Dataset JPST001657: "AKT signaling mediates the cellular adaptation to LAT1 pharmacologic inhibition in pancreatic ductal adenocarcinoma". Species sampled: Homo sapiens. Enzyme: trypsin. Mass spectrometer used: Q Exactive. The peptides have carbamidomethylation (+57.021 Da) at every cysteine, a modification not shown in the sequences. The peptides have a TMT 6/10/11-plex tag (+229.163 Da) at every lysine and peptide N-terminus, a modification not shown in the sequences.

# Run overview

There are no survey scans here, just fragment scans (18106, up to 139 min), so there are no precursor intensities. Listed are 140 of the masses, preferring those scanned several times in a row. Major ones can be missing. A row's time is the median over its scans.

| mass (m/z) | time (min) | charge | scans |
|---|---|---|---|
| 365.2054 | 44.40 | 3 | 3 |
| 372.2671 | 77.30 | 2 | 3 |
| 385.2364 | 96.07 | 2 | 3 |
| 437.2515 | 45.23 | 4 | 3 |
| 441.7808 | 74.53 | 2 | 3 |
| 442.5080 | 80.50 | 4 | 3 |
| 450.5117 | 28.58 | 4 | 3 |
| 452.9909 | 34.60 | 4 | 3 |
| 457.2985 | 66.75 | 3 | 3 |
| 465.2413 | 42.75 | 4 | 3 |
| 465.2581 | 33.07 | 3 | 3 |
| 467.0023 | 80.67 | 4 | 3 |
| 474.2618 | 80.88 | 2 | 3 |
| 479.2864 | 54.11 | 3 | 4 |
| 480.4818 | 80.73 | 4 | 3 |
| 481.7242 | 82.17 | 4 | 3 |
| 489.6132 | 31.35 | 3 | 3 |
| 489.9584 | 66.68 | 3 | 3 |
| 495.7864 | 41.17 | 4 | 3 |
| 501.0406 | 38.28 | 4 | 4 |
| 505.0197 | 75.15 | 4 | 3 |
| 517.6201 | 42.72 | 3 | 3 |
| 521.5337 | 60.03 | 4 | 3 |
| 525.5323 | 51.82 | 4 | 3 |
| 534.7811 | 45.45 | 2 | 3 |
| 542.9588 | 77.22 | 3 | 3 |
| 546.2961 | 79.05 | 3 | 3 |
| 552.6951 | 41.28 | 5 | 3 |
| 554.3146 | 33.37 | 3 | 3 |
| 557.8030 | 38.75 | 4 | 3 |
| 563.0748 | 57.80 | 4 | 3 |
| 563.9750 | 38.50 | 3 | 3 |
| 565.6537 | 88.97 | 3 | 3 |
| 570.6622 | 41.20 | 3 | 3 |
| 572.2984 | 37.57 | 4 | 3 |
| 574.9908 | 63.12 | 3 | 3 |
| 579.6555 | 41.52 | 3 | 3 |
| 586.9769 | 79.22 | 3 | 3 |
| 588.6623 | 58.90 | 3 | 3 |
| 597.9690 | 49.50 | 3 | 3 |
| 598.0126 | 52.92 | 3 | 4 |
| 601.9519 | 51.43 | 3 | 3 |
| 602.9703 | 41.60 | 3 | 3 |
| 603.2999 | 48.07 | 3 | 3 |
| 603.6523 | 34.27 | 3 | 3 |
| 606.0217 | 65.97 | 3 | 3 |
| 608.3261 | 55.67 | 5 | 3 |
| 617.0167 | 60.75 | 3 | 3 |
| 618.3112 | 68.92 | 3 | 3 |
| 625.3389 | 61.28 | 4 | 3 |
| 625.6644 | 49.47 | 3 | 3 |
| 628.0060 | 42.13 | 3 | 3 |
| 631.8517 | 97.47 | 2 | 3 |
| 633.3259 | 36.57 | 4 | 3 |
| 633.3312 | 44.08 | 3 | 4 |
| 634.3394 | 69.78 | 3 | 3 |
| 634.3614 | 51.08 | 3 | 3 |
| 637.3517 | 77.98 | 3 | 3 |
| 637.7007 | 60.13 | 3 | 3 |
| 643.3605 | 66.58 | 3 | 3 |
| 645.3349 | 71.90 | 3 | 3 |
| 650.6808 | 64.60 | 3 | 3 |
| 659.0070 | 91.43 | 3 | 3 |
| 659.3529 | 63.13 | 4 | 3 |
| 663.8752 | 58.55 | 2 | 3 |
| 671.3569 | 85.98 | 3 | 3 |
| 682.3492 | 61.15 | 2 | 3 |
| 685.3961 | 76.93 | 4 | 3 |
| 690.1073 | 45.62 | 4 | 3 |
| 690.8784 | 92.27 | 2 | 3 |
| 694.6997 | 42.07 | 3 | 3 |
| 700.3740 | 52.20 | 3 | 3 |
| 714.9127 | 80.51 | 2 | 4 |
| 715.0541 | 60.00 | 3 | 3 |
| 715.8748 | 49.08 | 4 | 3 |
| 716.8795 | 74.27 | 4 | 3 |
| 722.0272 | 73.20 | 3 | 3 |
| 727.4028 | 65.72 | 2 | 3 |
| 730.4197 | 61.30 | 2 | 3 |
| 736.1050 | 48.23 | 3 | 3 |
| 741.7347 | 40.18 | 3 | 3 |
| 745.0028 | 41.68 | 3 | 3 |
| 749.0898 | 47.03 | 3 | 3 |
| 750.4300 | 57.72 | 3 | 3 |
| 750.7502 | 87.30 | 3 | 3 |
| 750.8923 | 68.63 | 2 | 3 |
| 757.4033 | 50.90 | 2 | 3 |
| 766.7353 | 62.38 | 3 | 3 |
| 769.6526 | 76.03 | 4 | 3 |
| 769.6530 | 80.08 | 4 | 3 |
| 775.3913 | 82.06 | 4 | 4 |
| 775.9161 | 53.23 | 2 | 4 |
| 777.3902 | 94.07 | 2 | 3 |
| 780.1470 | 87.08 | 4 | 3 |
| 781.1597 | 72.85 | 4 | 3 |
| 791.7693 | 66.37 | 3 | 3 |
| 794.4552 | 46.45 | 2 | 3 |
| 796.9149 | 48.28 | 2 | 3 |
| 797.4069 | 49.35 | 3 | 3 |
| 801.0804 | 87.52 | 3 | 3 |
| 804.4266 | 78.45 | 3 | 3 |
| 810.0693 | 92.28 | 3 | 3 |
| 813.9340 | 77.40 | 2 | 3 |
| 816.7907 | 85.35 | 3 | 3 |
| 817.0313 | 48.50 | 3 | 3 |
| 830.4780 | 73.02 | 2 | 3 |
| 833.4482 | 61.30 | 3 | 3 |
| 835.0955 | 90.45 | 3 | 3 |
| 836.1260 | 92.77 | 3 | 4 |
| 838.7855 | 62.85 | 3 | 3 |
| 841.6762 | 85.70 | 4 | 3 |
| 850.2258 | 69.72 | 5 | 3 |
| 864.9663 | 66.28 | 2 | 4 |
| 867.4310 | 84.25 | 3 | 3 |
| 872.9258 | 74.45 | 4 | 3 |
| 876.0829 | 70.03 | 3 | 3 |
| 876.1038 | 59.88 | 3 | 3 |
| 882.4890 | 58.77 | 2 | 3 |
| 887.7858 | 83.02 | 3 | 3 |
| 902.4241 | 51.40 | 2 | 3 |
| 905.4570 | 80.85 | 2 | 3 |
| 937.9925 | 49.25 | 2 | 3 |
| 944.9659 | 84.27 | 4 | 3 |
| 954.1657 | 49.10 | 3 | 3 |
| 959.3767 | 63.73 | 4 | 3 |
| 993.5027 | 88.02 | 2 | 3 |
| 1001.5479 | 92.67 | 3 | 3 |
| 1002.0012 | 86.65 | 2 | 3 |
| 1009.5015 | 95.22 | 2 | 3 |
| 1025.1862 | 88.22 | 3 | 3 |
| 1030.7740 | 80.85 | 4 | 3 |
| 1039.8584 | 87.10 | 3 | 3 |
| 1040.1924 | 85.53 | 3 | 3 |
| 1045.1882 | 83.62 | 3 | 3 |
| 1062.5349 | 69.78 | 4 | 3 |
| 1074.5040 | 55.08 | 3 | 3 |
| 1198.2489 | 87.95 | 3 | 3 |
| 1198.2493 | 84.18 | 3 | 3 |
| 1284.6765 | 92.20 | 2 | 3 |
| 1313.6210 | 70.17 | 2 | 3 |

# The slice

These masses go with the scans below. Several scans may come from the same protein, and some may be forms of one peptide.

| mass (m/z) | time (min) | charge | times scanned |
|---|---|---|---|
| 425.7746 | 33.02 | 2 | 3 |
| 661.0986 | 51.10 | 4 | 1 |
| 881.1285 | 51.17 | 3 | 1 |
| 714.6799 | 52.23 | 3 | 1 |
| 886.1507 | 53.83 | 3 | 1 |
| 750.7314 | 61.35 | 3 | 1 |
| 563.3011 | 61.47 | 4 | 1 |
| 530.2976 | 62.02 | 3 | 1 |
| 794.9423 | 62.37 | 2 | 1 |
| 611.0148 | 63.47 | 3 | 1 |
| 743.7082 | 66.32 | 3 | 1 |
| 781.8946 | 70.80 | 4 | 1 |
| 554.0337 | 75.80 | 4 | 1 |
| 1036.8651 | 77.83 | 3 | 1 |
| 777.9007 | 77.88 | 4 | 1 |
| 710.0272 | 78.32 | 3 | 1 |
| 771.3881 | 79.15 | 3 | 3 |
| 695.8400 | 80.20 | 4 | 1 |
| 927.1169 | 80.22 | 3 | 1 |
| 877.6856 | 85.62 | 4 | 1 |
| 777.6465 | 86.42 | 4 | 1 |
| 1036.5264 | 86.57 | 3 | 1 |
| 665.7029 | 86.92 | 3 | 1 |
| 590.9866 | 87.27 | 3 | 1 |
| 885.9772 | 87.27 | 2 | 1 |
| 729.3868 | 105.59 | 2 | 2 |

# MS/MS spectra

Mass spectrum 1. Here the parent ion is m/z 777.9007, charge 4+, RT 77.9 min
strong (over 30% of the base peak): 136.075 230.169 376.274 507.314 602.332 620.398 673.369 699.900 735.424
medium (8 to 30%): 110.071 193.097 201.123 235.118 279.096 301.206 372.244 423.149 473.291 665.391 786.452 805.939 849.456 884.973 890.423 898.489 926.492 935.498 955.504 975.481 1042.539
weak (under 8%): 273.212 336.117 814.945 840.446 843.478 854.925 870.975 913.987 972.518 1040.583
Call: AATEALGEKS(+79.97)PDSATVSGYDIMK
Conf.: 0.99
Lower-ranked matches: none in contention
Ion assignments:
- immonium Y, 136.075
- int. TV, 201.123
- whole tag, 230.169
- a1, 273.212
- int. YD, 279.096
- b1, 301.206
- int. GYD, 336.117
- b2, 372.244
- y1, 376.274
- int. SGYD, 423.149
- b3, 473.291
- y2, 507.314
- b4, 602.332
- y3, 620.398
- b9++, 665.391
- b5, 673.369
- b10-H3PO4++, 699.900
- y4, 735.424
- b6, 786.452
- b12-H3PO4++, 805.939
- b7, 843.478
- b13-H3PO4++, 849.456
- b12++, 854.925
- b14-H3PO4++, 884.973
- y5, 898.489
- b15-H3PO4++, 935.498
- y6, 955.504
- b8, 972.518
- b15-H2O++, 975.481
- y7, 1042.539

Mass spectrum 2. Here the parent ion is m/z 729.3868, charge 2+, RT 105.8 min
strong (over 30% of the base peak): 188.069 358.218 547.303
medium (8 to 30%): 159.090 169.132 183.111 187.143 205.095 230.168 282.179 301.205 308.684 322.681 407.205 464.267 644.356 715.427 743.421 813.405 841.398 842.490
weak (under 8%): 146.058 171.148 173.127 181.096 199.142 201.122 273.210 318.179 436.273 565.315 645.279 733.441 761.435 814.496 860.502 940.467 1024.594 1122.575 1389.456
Call: AYT(+79.97)PVVVTLW
Conf.: 0.99
Lower-ranked matches: none in contention
Ion assignments:
- immonium W, 159.090
- int. VV-CO, 171.148
- int. VT-CO, 173.127
- int. VT-H2O, 183.111
- int. VV, 199.142
- int. VT, 201.122
- y1, 205.095
- whole tag, 230.168
- a1, 273.210
- b1, 301.205
- y2, 318.179
- a2, 436.273
- b2, 464.267
- b3-H3PO4, 547.303
- b4-H3PO4, 644.356
- b3, 645.279
- b5-H3PO4, 743.421
- a5, 813.405
- b5, 841.398
- b6-H3PO4, 842.490
- b6, 940.467
- b8-H2O, 1122.575

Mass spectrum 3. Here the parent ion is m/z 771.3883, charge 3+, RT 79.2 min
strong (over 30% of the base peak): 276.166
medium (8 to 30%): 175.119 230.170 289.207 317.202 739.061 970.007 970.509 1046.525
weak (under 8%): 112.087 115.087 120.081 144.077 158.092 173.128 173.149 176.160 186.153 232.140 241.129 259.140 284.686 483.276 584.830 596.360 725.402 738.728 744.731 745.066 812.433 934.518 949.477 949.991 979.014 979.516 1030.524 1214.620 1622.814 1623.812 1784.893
Call: SPS(+79.97)LESLSRPPSLGFGDTR
Conf.: 0.90
Lower-ranked matches: S(+79.97)PSLESLSRPPSLGFGDTR (confidence 0.05)
The fragments leave the site open.
Ion assignments, taking the likeliest candidate:
- immonium R-NH3, 112.087
- immonium F, 120.081
- y1-NH3, 158.092
- y1, 175.119
- whole tag, 230.170
- y2-NH3, 259.140
- y2, 276.166
- a1, 289.207
- b1, 317.202
- b3-H3PO4, 483.276
- b9-H3PO4++, 584.830
- b4-H3PO4, 596.360
- b5-H3PO4, 725.402
- precursor-H3PO4+++, 738.728
- precursor-H3PO4+++ 13C, 739.061
- b6-H3PO4, 812.433
- y9, 949.477
- b17-H3PO4++, 970.007
- b17-H3PO4++ 13C, 970.509
- y10, 1046.525

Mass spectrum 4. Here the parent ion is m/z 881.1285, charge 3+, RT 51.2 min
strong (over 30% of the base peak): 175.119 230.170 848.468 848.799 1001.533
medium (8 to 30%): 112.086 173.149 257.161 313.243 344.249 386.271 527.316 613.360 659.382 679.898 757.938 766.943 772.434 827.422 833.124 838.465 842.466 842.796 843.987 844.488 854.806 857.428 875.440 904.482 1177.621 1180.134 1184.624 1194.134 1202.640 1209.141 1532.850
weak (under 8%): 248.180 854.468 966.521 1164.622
Call: RASS(+79.97)EDTLNKPGSTAASGVVR
Conf.: 0.55
Lower-ranked matches: RASSEDT(+79.97)LNKPGSTAASGVVR (confidence 0.20); RAS(+79.97)SEDTLNKPGSTAASGVVR (confidence 0.15)
The fragments leave the site open.
Ion assignments, taking the likeliest candidate:
- immonium R-NH3, 112.086
- y1, 175.119
- whole tag, 230.170
- y2-NH3, 257.161
- b1, 386.271
- b3-NH3, 527.316
- b4-H3PO4, 613.360
- y7, 659.382
- y12++, 679.898
- y15++, 843.987
- y15++ 13C, 844.488
- precursor-H3PO4+++, 848.468
- precursor-H3PO4+++ 13C, 848.799
- b6-H3PO4, 857.428
- y10, 904.482
- y11, 1001.533

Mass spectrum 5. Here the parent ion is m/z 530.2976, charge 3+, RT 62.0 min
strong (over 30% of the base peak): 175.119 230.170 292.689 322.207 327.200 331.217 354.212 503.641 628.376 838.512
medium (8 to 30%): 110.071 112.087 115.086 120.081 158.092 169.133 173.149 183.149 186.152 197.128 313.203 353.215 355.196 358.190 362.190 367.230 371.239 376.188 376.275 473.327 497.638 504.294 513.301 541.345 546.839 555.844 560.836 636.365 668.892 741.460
Call: TPRS(+79.97)PLSGIPVR
Conf.: 0.99
Lower-ranked matches: none in contention
Ion assignments:
- immonium R-NH3, 112.087
- y1-NH3, 158.092
- int. PV-CO, 169.133
- y1, 175.119
- int. PV, 197.128
- whole tag, 230.170
- b3++, 292.689
- b4-H3PO4++, 327.200
- b1, 331.217
- y3-NH3, 354.212
- int. PLSG, 355.196
- int. GIPV, 367.230
- y3, 371.239
- b4++, 376.188
- precursor-H3PO4+++, 497.638
- b8-H3PO4++, 504.294
- y5, 541.345
- b9-H3PO4++, 560.836
- y6, 628.376
- y7, 741.460
- y8, 838.512

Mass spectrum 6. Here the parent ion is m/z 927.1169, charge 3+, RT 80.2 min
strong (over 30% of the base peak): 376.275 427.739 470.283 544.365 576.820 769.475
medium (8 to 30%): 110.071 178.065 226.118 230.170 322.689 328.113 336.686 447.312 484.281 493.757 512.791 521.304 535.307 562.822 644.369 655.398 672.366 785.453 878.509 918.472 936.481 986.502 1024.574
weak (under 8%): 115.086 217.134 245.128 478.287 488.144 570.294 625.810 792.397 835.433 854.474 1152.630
Call: TFGHLS(+79.97)LGQICCPDDPQPAK
Conf.: 0.99
Lower-ranked matches: none in contention
Ion assignments:
- immonium H, 110.071
- int. PQ, 226.118
- whole tag, 230.170
- int. PDD, 328.113
- b4++, 336.686
- y1, 376.275
- b6-H3PO4++, 427.739
- y2, 447.312
- b2, 478.287
- b7-H3PO4++, 484.281
- int. CPDD, 488.144
- b8-H3PO4++, 512.791
- b3, 535.307
- y3, 544.365
- b9-H3PO4++, 576.820
- b9++, 625.810
- a4, 644.369
- y4-NH3, 655.398
- b4, 672.366
- y5, 769.475
- b5, 785.453
- b6-H3PO4, 854.474
- b8-H3PO4, 1024.574
- b9-H3PO4, 1152.630

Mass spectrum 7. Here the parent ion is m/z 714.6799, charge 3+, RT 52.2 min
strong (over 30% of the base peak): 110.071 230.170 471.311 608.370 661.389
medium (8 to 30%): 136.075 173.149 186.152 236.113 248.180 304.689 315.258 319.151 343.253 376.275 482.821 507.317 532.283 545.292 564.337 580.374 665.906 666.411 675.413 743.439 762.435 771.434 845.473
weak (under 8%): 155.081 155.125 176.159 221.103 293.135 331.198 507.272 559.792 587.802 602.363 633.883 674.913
Call: LQHYTS(+79.97)GHM(+15.99)TPGMK
Conf.: 0.55
Lower-ranked matches: LQHYT(+79.97)SGHM(+15.99)TPGMK (confidence 0.40)
The fragments leave the site open.
Ion assignments, taking the likeliest candidate:
- immonium H, 110.071
- immonium Y, 136.075
- int. PG, 155.081
- whole tag, 230.170
- b3++, 304.689
- a1, 315.258
- y4++, 331.198
- b1, 343.253
- y1, 376.275
- b2, 471.311
- y2, 507.317
- y3, 564.337
- a3, 580.374
- b3, 608.370
- y4, 661.389
- a4, 743.439
- y5, 762.435
- b4, 771.434
- y6-CH4SO, 845.473

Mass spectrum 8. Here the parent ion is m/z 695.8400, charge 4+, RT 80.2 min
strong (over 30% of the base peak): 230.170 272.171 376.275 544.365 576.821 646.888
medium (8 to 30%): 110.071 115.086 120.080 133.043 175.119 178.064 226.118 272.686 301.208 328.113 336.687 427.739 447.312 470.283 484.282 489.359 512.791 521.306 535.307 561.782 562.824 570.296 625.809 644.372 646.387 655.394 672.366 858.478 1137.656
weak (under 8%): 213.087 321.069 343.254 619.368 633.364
Call: TFGHLS(+79.97)LGQICCPDDPQPAK via the M+1 peak
Conf.: 0.98
Lower-ranked matches: none in contention
Ion assignments:
- immonium H, 110.071
- immonium F, 120.080
- immonium C(cam), 133.043
- int. PD, 213.087
- int. PQ, 226.118
- whole tag, 230.170
- y3++, 272.686
- int. CC, 321.069
- int. PDD, 328.113
- b4++, 336.687
- y1, 376.275
- b6-H3PO4++, 427.739
- y2, 447.312
- b7-H3PO4++, 484.282
- b8-H3PO4++, 512.791
- b3, 535.307
- y3, 544.365
- b8++, 561.782
- b9-H3PO4++, 576.821
- b9++, 625.809
- b10-H3PO4++, 633.364
- a4, 644.372
- y4-NH3, 655.394
- b4, 672.366

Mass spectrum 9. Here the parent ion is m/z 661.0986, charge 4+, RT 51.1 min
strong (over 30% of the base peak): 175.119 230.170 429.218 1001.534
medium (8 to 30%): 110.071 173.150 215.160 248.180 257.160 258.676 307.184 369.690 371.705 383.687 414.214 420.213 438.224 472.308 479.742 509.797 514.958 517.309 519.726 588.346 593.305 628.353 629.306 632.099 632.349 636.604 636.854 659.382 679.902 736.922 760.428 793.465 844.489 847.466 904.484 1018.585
Call: RASS(+79.97)EDTLNKPGSTAASGVVR
Conf.: 0.65
Lower-ranked matches: RAS(+79.97)SEDTLNKPGSTAASGVVR (confidence 0.30)
The fragments leave the site open.
Ion assignments, taking the likeliest candidate:
- y1, 175.119
- whole tag, 230.170
- y2-NH3, 257.160
- b4-H3PO4++, 307.184
- b5-H3PO4++, 371.705
- b6-H3PO4++, 429.218
- int. NK, 472.308
- b7-H3PO4++, 479.742
- y5, 517.309
- b7-H2O++, 519.726
- y6, 588.346
- b9-H3PO4++, 593.305
- precursor-H3PO4++++, 636.604
- precursor-H3PO4++++ 13C, 636.854
- y7, 659.382
- y12++, 679.902
- y13++, 736.922
- y8, 760.428
- y14++, 793.465
- y9, 847.466
- y10, 904.484
- y11, 1001.534

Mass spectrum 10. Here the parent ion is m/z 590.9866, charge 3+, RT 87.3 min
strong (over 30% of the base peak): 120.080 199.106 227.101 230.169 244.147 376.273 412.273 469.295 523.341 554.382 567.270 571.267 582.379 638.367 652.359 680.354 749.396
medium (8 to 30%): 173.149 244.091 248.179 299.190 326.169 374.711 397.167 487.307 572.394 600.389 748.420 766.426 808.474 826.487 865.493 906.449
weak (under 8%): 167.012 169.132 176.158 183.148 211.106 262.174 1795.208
Call: S(+79.97)IGIPEVQDFK
Conf.: 0.99
Lower-ranked matches: none in contention
Ion assignments:
- immonium F, 120.080
- int. PE-CO, 199.106
- int. PE, 227.101
- whole tag, 230.169
- int. QD, 244.091
- y2++, 262.174
- int. PEV, 326.169
- y4-H2O++, 374.711
- y1, 376.273
- b1, 397.167
- b2-H3PO4, 412.273
- b3-H3PO4, 469.295
- y2, 523.341
- b3, 567.270
- b4-H3PO4, 582.379
- y3, 638.367
- a4, 652.359
- b4, 680.354
- y4-H2O, 748.420
- y4-NH3, 749.396
- y4, 766.426
- b6-H3PO4, 808.474
- y5, 865.493
- b6, 906.449

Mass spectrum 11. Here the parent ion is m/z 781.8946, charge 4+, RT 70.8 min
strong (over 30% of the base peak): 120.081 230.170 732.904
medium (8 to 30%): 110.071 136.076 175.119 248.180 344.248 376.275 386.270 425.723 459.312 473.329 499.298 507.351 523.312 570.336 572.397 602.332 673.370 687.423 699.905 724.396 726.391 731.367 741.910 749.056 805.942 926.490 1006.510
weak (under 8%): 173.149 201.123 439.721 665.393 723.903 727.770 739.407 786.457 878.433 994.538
Against scan 1, this peptide measures about 15.98 Da heavier. The peaks in common include that scan's b4, b5, b6, b9++ and y1.
Call: AATEALGEKS(+79.97)PDSATVSGYDIM(+15.99)K
Conf.: 0.85
Lower-ranked matches: another sequence or form (confidence 0.15)
Ion assignments:
- immonium Y, 136.076
- whole tag, 230.170
- a2, 344.248
- y1, 376.275
- y2-CH4SO, 459.312
- y2, 523.312
- y3-CH4SO, 572.397
- b4, 602.332
- b9++, 665.393
- b5, 673.370
- y4-CH4SO, 687.423
- b10-H3PO4++, 699.905
- b6, 786.457
- b12-H3PO4++, 805.942
- y7-CH4SO, 994.538

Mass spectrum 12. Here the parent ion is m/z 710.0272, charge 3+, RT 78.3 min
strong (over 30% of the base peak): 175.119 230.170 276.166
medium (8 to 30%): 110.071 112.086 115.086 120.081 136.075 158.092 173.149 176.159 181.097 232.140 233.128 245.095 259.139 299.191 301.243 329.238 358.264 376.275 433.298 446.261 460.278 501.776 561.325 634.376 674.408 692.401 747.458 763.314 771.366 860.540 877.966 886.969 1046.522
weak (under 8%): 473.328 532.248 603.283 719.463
Call: S(+79.97)LESLSRPPSLGFGDTR
Conf.: 0.45
Lower-ranked matches: SLES(+79.97)LSRPPSLGFGDTR (confidence 0.10); another sequence or form (confidence 0.45)
The fragments leave the site open.
Ion assignments, taking the likeliest candidate:
- immonium R-NH3, 112.086
- immonium F, 120.081
- y1-NH3, 158.092
- y1, 175.119
- whole tag, 230.170
- y2-NH3, 259.139
- y2, 276.166
- b15-H3PO4++, 877.966
- y10, 1046.522

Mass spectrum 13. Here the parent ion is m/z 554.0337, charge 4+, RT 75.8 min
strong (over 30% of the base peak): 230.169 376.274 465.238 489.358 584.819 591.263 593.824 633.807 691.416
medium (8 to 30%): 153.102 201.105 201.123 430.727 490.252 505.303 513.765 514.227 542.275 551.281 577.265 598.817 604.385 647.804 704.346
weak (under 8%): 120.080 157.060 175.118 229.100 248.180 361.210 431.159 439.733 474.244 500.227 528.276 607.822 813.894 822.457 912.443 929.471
Call: MEVDRS(+79.97)PGLPMSDLK
Conf.: 0.99
Lower-ranked matches: none in contention
Ion assignments:
- int. PM-CO, 201.105
- int. PM, 229.100
- whole tag, 230.169
- b1, 361.210
- y1, 376.274
- b5++, 430.727
- int. PMSD, 431.159
- b6-H3PO4++, 465.238
- y2, 489.358
- b2, 490.252
- b7-H3PO4++, 513.765
- b6++, 514.227
- b8++, 591.263
- b9-H3PO4++, 598.817
- y3, 604.385
- b9++, 647.804
- y4, 691.416
- b4, 704.346
- b13-H3PO4++, 813.894
- y5, 822.457
- b6-H3PO4, 929.471

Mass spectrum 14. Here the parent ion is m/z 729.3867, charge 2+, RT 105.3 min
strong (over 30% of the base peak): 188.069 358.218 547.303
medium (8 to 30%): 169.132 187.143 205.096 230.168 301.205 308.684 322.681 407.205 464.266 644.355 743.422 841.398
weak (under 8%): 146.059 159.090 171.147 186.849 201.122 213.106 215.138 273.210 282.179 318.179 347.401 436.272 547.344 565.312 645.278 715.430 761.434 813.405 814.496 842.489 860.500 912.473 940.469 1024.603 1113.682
Same precursor as scan 2. The peaks in common include scan 2's b1, b2, b3, b5, b6, y1 and y2.
Call: AYT(+79.97)PVVVTLW
Conf.: 0.99
Lower-ranked matches: none in contention
Ion assignments:
- immonium W, 159.090
- int. TL-CO, 187.143
- int. VT, 201.122
- y1, 205.096
- int. TL, 215.138
- whole tag, 230.168
- a1, 273.210
- b1, 301.205
- y2, 318.179
- a2, 436.272
- b2, 464.266
- b3-H3PO4, 547.303
- b4-H3PO4, 644.355
- b3, 645.278
- b5-H3PO4, 743.422
- a5, 813.405
- b5, 841.398
- b6-H3PO4, 842.489
- a6, 912.473
- b6, 940.469

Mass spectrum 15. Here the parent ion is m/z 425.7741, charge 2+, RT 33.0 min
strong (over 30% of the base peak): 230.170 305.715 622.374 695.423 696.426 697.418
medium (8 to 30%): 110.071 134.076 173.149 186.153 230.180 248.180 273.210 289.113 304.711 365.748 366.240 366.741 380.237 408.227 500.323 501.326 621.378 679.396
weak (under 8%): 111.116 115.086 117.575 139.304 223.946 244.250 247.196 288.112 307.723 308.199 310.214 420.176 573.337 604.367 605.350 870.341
Call: no reliable match

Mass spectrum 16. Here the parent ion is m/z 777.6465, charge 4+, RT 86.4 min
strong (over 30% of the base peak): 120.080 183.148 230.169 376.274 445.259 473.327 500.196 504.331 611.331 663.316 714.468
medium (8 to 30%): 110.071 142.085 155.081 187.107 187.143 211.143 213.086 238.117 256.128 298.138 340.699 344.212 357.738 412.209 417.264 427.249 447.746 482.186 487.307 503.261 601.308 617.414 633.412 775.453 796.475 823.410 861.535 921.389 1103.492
Call: NTPS(+79.97)PDVTLGTNPGTEDIQFPIQK
Conf.: 0.90
Lower-ranked matches: none in contention
Ion assignments:
- immonium F, 120.080
- int. PG, 155.081
- int. PI-CO, 183.148
- int. PI, 211.143
- int. PD, 213.086
- whole tag, 230.169
- int. PGT-H2O, 238.117
- int. PGT, 256.128
- b1, 344.212
- y4++, 357.738
- y1, 376.274
- a2, 417.264
- b2-H2O, 427.249
- b2, 445.259
- y2-NH3, 487.307
- int. PGTED, 500.196
- y2, 504.331
- b4-H3PO4, 611.331
- y3, 617.414
- y4, 714.468
- b6-H3PO4, 823.410
- y5, 861.535
- b6, 921.389
- b8-H2O, 1103.492

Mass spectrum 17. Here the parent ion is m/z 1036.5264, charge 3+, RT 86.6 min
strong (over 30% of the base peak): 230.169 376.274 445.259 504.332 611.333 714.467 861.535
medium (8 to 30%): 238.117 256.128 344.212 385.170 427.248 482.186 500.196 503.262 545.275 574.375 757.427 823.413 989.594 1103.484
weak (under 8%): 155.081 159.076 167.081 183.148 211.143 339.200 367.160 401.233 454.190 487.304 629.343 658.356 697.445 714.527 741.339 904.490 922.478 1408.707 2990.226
The same neutral mass as scan 16, in a different charge state and at about the same time. The peaks in common include scan 16's b1, b2, y1, y2, y4 and y5.
Call: NTPS(+79.97)PDVTLGTNPGTEDIQFPIQK
Conf.: 0.90
Lower-ranked matches: none in contention
Ion assignments:
- int. PG, 155.081
- int. GT, 159.076
- int. PI-CO, 183.148
- int. PI, 211.143
- whole tag, 230.169
- int. PGT-H2O, 238.117
- int. PGT, 256.128
- int. PIQ, 339.200
- b1, 344.212
- y1, 376.274
- int. PGTE, 385.170
- b2-H2O, 427.248
- b2, 445.259
- y2-NH3, 487.304
- int. PGTED, 500.196
- y2, 504.332
- b4-H3PO4, 611.333
- y4-NH3, 697.445
- y4, 714.467
- b6-H3PO4, 823.413
- y5, 861.535
- b7-H3PO4, 922.478
- y6, 989.594
- b8-H2O, 1103.484

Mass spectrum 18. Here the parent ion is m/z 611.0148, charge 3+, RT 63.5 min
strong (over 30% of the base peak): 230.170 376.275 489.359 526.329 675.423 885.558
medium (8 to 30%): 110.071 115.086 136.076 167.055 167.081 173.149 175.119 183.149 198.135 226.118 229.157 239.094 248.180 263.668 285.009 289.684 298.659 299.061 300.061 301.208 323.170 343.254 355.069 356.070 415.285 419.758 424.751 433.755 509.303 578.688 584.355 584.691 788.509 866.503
Call: ARS(+79.97)PPQPLGELK
Conf.: 0.99
Lower-ranked matches: none in contention
Ion assignments:
- b2++, 229.157
- whole tag, 230.170
- b3-H3PO4++, 263.668
- b1, 301.208
- int. PPQ, 323.170
- y1, 376.275
- b6-H3PO4++, 424.751
- y2, 489.359
- b3-H3PO4, 526.329
- y4, 675.423
- y5, 788.509
- y6, 885.558

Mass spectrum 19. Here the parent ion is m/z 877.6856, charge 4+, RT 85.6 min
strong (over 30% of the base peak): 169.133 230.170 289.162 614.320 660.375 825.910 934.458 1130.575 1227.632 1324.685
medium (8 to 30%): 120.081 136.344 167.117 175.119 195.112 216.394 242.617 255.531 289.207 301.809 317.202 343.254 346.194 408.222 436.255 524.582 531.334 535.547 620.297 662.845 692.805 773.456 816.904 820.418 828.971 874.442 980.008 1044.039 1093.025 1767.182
Call: SLTEIS(+79.97)TDFDRSSPPLQPPPVNSLTTENR
Conf.: 0.40
Lower-ranked matches: SLTEISTDFDRSS(+79.97)PPLQPPPVNSLTTENR (confidence 0.30); SLTEIST(+79.97)DFDRSSPPLQPPPVNSLTTENR (confidence 0.20); SLTEISTDFDRS(+79.97)SPPLQPPPVNSLTTENR (confidence 0.05)
The fragments leave the site open.
Ion assignments, taking the likeliest candidate:
- immonium F, 120.081
- int. PP-CO, 167.117
- y1, 175.119
- int. PP, 195.112
- whole tag, 230.170
- y2, 289.162
- a1, 289.207
- b1, 317.202
- int. PPVN, 408.222
- int. PPLQ, 436.255
- b3, 531.334
- y11++, 614.320
- y5, 620.297
- b4, 660.375
- y12++, 662.845
- b5, 773.456
- y7, 820.418
- b13-H3PO4++, 825.910
- b14-H3PO4++, 874.442
- y8, 934.458
- y10, 1130.575
- y11, 1227.632
- y12, 1324.685

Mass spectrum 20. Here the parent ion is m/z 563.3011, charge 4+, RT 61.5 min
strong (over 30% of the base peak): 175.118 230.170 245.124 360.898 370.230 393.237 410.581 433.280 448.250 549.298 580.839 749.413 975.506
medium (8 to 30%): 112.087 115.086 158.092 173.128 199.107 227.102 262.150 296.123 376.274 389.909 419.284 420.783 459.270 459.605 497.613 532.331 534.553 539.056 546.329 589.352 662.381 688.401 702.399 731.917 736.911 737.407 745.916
Call: RLGGLRPES(+79.97)PESLTSVSR
Conf.: 0.90
Lower-ranked matches: none in contention
Ion assignments:
- immonium R-NH3, 112.087
- y1-NH3, 158.092
- y1, 175.118
- int. PE-CO, 199.107
- int. PE, 227.102
- whole tag, 230.170
- y2-NH3, 245.124
- y2, 262.150
- b8+++, 370.230
- b6-NH3++, 433.280
- y4, 448.250
- b8-NH3++, 546.329
- y5, 549.298
- b9-H3PO4++, 589.352
- y6, 662.381
- b11-H3PO4++, 702.399
- b12-H3PO4++, 745.916
- y7, 749.413
- y9, 975.506

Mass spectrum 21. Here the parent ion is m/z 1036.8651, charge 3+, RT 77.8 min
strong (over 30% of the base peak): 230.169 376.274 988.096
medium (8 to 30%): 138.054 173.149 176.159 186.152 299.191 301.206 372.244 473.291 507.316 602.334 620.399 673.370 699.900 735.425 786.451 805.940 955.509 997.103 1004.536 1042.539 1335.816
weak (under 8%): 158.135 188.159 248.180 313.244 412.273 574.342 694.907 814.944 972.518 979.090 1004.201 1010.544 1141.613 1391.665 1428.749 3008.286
Same neutral mass as scan 1, in a different charge state and at about the same time. The peaks in common include that scan's b6, b8, y1, y2, y3, y4, y6 and y7.
Call: AATEALGEKS(+79.97)PDSATVSGYDIMK
Conf.: 0.98
Lower-ranked matches: none in contention
Ion assignments:
- whole tag, 230.169
- b1, 301.206
- b2, 372.244
- y1, 376.274
- b3, 473.291
- y2, 507.316
- a4, 574.342
- b4, 602.334
- y3, 620.399
- b5, 673.370
- b10-H3PO4++, 699.900
- y4, 735.425
- b6, 786.451
- b12-H3PO4++, 805.940
- y6, 955.509
- b8, 972.518
- precursor-H3PO4+++, 1004.201
- precursor-H3PO4+++ 13C, 1004.536
- y7, 1042.539
- y8, 1141.613

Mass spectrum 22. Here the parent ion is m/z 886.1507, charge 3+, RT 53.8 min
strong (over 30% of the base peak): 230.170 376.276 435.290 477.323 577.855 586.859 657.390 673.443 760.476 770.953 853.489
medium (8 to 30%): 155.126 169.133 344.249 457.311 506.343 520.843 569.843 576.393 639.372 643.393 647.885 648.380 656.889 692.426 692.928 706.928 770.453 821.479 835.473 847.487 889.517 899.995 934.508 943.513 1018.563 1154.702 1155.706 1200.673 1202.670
Call: RKGS(+79.97)AVDASVQEESPVTK via the M+1 peak
Conf.: 0.95
Lower-ranked matches: none in contention
Ion assignments:
- whole tag, 230.170
- y1, 376.276
- b4-H3PO4++, 435.290
- y2, 477.323
- y3, 576.393
- b7-H3PO4++, 577.855
- b9-H3PO4++, 656.889
- b9-H3PO4++ 13C, 657.390
- y4, 673.443
- y5, 760.476
- b11-H3PO4++, 770.453
- b11-H3PO4++ 13C, 770.953
- y6, 889.517
- y7, 1018.563
- b7-H3PO4, 1154.702
- b7-H3PO4 13C, 1155.706

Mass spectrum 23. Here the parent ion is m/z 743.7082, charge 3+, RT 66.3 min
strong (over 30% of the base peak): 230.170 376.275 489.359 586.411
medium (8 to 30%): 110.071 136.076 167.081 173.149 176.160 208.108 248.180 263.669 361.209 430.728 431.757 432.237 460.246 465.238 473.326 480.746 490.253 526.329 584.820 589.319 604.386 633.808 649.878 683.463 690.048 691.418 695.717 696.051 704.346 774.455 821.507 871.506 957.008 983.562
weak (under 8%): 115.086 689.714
Relative to scan 13, this peptide measures about 16.00 Da heavier. Shared peaks include that scan's b1, b2, b4, b5++, y1, y2, y3 and y4.
Call: MEVDRS(+79.97)PGLPM(+15.99)SDLK
Conf.: 0.99
Lower-ranked matches: none in contention
Ion assignments:
- whole tag, 230.170
- b1, 361.209
- y1, 376.275
- b5++, 430.728
- b6-H3PO4++, 465.238
- y2, 489.359
- b2, 490.253
- b3, 589.319
- y3, 604.386
- y4, 691.418
- b4, 704.346
- y5-CH4SO, 774.455
- y6-CH4SO, 871.506

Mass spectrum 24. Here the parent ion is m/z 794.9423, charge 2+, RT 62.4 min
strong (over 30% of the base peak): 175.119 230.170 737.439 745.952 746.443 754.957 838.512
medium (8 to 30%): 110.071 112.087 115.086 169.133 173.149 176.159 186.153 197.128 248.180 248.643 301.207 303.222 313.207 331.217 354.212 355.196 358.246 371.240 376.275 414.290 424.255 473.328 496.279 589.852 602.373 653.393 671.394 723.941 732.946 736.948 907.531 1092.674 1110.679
The same neutral mass as scan 5, in a different charge state and at about the same time. Recurring here: scan 5's b1, y1, y3 and y8.
Call: TPRS(+79.97)PLSGIPVR
Conf.: 0.90
Lower-ranked matches: none in contention
Ion assignments:
- immonium R-NH3, 112.087
- y1, 175.119
- whole tag, 230.170
- a1, 303.222
- b1, 331.217
- y3-NH3, 354.212
- int. PLSG, 355.196
- y3, 371.240
- b4-H3PO4, 653.393
- precursor-H3PO4++, 745.952
- y8, 838.512
- y9-H3PO4, 907.531

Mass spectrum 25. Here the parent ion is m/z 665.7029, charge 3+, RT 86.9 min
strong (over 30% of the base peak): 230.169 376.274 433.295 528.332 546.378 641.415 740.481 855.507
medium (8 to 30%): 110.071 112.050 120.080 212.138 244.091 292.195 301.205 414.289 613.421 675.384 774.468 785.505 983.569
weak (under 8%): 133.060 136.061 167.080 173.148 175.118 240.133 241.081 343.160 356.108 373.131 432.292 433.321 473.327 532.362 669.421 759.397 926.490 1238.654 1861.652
Call: ALNIVDQEGS(+79.97)LLGK
Conf.: 0.99
Lower-ranked matches: none in contention
Ion assignments:
- whole tag, 230.169
- int. DQ, 244.091
- b1, 301.205
- int. VDQ, 343.160
- int. DQE, 373.131
- y1, 376.274
- b2, 414.289
- y2, 433.295
- b3, 528.332
- y3, 546.378
- a4, 613.421
- b4, 641.415
- b5, 740.481
- y6-H3PO4, 785.505
- b6, 855.507
- b7, 983.569
- b10-H3PO4, 1238.654

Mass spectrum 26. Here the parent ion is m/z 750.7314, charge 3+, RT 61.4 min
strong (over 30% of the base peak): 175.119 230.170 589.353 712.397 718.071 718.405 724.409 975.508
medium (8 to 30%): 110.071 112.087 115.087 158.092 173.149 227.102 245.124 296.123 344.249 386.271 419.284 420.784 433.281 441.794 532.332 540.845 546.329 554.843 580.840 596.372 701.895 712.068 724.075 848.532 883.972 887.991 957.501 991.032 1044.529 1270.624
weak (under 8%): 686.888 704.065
Call: RLGGLRPES(+79.97)PESLTSVSR
Conf.: 0.90
Lower-ranked matches: none in contention
Ion assignments:
- immonium R-NH3, 112.087
- y1-NH3, 158.092
- y1, 175.119
- int. PE, 227.102
- whole tag, 230.170
- y2-NH3, 245.124
- b1, 386.271
- b6-NH3++, 433.281
- b6++, 441.794
- b8-NH3++, 546.329
- b8++, 554.843
- b9-H3PO4++, 589.353
- b4-NH3, 596.372
- precursor-H3PO4+++, 718.071
- precursor-H3PO4+++ 13C, 718.405
- y17-H3PO4++, 883.972
- y9-H2O, 957.501
- y9, 975.508
- y10-H3PO4, 1044.529
- y12-H3PO4, 1270.624

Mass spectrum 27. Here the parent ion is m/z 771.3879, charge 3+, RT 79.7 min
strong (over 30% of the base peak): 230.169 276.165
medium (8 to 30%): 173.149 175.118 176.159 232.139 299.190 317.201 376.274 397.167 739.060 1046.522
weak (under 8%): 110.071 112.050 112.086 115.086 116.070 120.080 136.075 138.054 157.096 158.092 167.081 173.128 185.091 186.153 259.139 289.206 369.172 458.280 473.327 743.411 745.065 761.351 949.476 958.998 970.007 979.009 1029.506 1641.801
Call: SPSLES(+79.97)LSRPPSLGFGDTR
Conf.: 0.40
Lower-ranked matches: S(+79.97)PSLESLSRPPSLGFGDTR (confidence 0.30); SPSLESLS(+79.97)RPPSLGFGDTR (confidence 0.15); another sequence or form (confidence 0.15)
The fragments leave the site open.
Ion assignments, taking the likeliest candidate:
- immonium R-NH3, 112.086
- immonium F, 120.080
- int. PS-CO, 157.096
- y1-NH3, 158.092
- int. PS-H2O, 167.081
- y1, 175.118
- int. PS, 185.091
- whole tag, 230.169
- y2-NH3, 259.139
- y2, 276.165
- a1, 289.206
- b1, 317.201
- b5, 743.411
- y9, 949.476
- b17-H3PO4++, 970.007
- y10, 1046.522

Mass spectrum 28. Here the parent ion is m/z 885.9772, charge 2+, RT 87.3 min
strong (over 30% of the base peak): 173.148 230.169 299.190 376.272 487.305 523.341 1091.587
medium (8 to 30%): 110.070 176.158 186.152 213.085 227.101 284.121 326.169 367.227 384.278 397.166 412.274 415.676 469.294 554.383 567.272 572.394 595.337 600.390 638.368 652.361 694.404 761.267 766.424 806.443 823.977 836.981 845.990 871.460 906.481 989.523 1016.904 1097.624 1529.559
Same neutral mass as scan 10, in a different charge state and at about the same time. Shared peaks include scan 10's b1, b3, y1, y2, y3 and y4.
Call: S(+79.97)IGIPEVQDFK
Conf.: 0.99
Lower-ranked matches: none in contention
Ion assignments:
- whole tag, 230.169
- int. PEV, 326.169
- y1, 376.272
- b1, 397.166
- b2-H3PO4, 412.274
- b3-H3PO4, 469.294
- y2, 523.341
- b3, 567.272
- y3, 638.368
- y4, 766.424
- precursor-H3PO4++, 836.981
- y7, 1091.587

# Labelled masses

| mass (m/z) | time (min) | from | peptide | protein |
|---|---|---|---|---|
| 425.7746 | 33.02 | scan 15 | unknown | - |
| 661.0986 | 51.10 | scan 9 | RASS(+79.97)EDTLNKPGSTAASGVVR (site uncertain) | SPECC1 |
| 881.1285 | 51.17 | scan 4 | RASS(+79.97)EDTLNKPGSTAASGVVR (site uncertain) | SPECC1 |
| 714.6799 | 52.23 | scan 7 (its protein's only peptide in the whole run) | LQHYTS(+79.97)GHM(+15.99)TPGMK (site uncertain) | EPHB2 (rests on one peptide) |
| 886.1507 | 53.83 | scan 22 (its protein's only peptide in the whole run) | RKGS(+79.97)AVDASVQEESPVTK via the M+1 peak | PCNT (rests on one peptide) |
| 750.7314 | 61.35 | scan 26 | RLGGLRPES(+79.97)PESLTSVSR | CCDC86 |
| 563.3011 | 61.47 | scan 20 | RLGGLRPES(+79.97)PESLTSVSR | CCDC86 |
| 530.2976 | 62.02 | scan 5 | TPRS(+79.97)PLSGIPVR | SPECC1 |
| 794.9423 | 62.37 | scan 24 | TPRS(+79.97)PLSGIPVR | SPECC1 |
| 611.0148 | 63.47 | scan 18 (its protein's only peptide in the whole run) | ARS(+79.97)PPQPLGELK | MISP3 (rests on one peptide) |
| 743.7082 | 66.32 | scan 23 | MEVDRS(+79.97)PGLPM(+15.99)SDLK | MPRIP |
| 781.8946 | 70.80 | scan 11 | AATEALGEKS(+79.97)PDSATVSGYDIM(+15.99)K | MPRIP |
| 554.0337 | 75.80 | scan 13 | MEVDRS(+79.97)PGLPMSDLK | MPRIP |
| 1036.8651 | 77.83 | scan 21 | AATEALGEKS(+79.97)PDSATVSGYDIMK | MPRIP |
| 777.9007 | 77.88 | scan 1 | AATEALGEKS(+79.97)PDSATVSGYDIMK | MPRIP |
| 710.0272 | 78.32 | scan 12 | S(+79.97)LESLSRPPSLGFGDTR (only a guess) | SPECC1, if the peptide is right |
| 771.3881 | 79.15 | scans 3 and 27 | SPS(+79.97)LESLSRPPSLGFGDTR (site uncertain) | SPECC1 |
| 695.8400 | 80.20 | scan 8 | TFGHLS(+79.97)LGQICCPDDPQPAK via the M+1 peak | MACF1 |
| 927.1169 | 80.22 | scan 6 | TFGHLS(+79.97)LGQICCPDDPQPAK | MACF1 |
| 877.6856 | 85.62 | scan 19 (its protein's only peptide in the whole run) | SLTEIS(+79.97)TDFDRSSPPLQPPPVNSLTTENR (site uncertain) | CYLD (rests on one peptide) |
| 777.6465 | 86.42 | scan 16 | NTPS(+79.97)PDVTLGTNPGTEDIQFPIQK | SUGP2 |
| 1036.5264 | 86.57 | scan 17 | NTPS(+79.97)PDVTLGTNPGTEDIQFPIQK | SUGP2 |
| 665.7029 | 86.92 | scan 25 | ALNIVDQEGS(+79.97)LLGK | SUGP2 |
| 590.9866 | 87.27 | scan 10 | S(+79.97)IGIPEVQDFK | MACF1 |
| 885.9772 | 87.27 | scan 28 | S(+79.97)IGIPEVQDFK | MACF1 |
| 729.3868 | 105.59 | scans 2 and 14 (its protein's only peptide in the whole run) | AYT(+79.97)PVVVTLW | CDK11B (rests on one peptide) |

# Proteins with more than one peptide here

- Scans 1, 11, 13, 21 and 23: 2 peptides of Myosin phosphatase Rho-interacting protein (MPRIP, Q6WCQ1). These scans cover residues 614-628 and 968-990 of its 1025 residues.
- Scans 3, 4, 5, 9, 24 and 27: 3 peptides of Cytospin-B (SPECC1, Q5M775). These scans cover residues 52-72, 844-855 and 912-930 of its 1068 residues. Scan 12 may belong here too.
- Scans 6, 8, 10 and 28: 2 peptides of Microtubule-actin cross-linking factor 1, isoforms 6/7 (MACF1, O94854). These scans cover residues 200-210 and 385-404 of its 3515 residues.
- Scans 16, 17 and 25: 2 peptides of SURP and G-patch domain-containing protein 2 (SUGP2, Q8IX01). These scans cover residues 215-228 and 274-297 of its 1082 residues.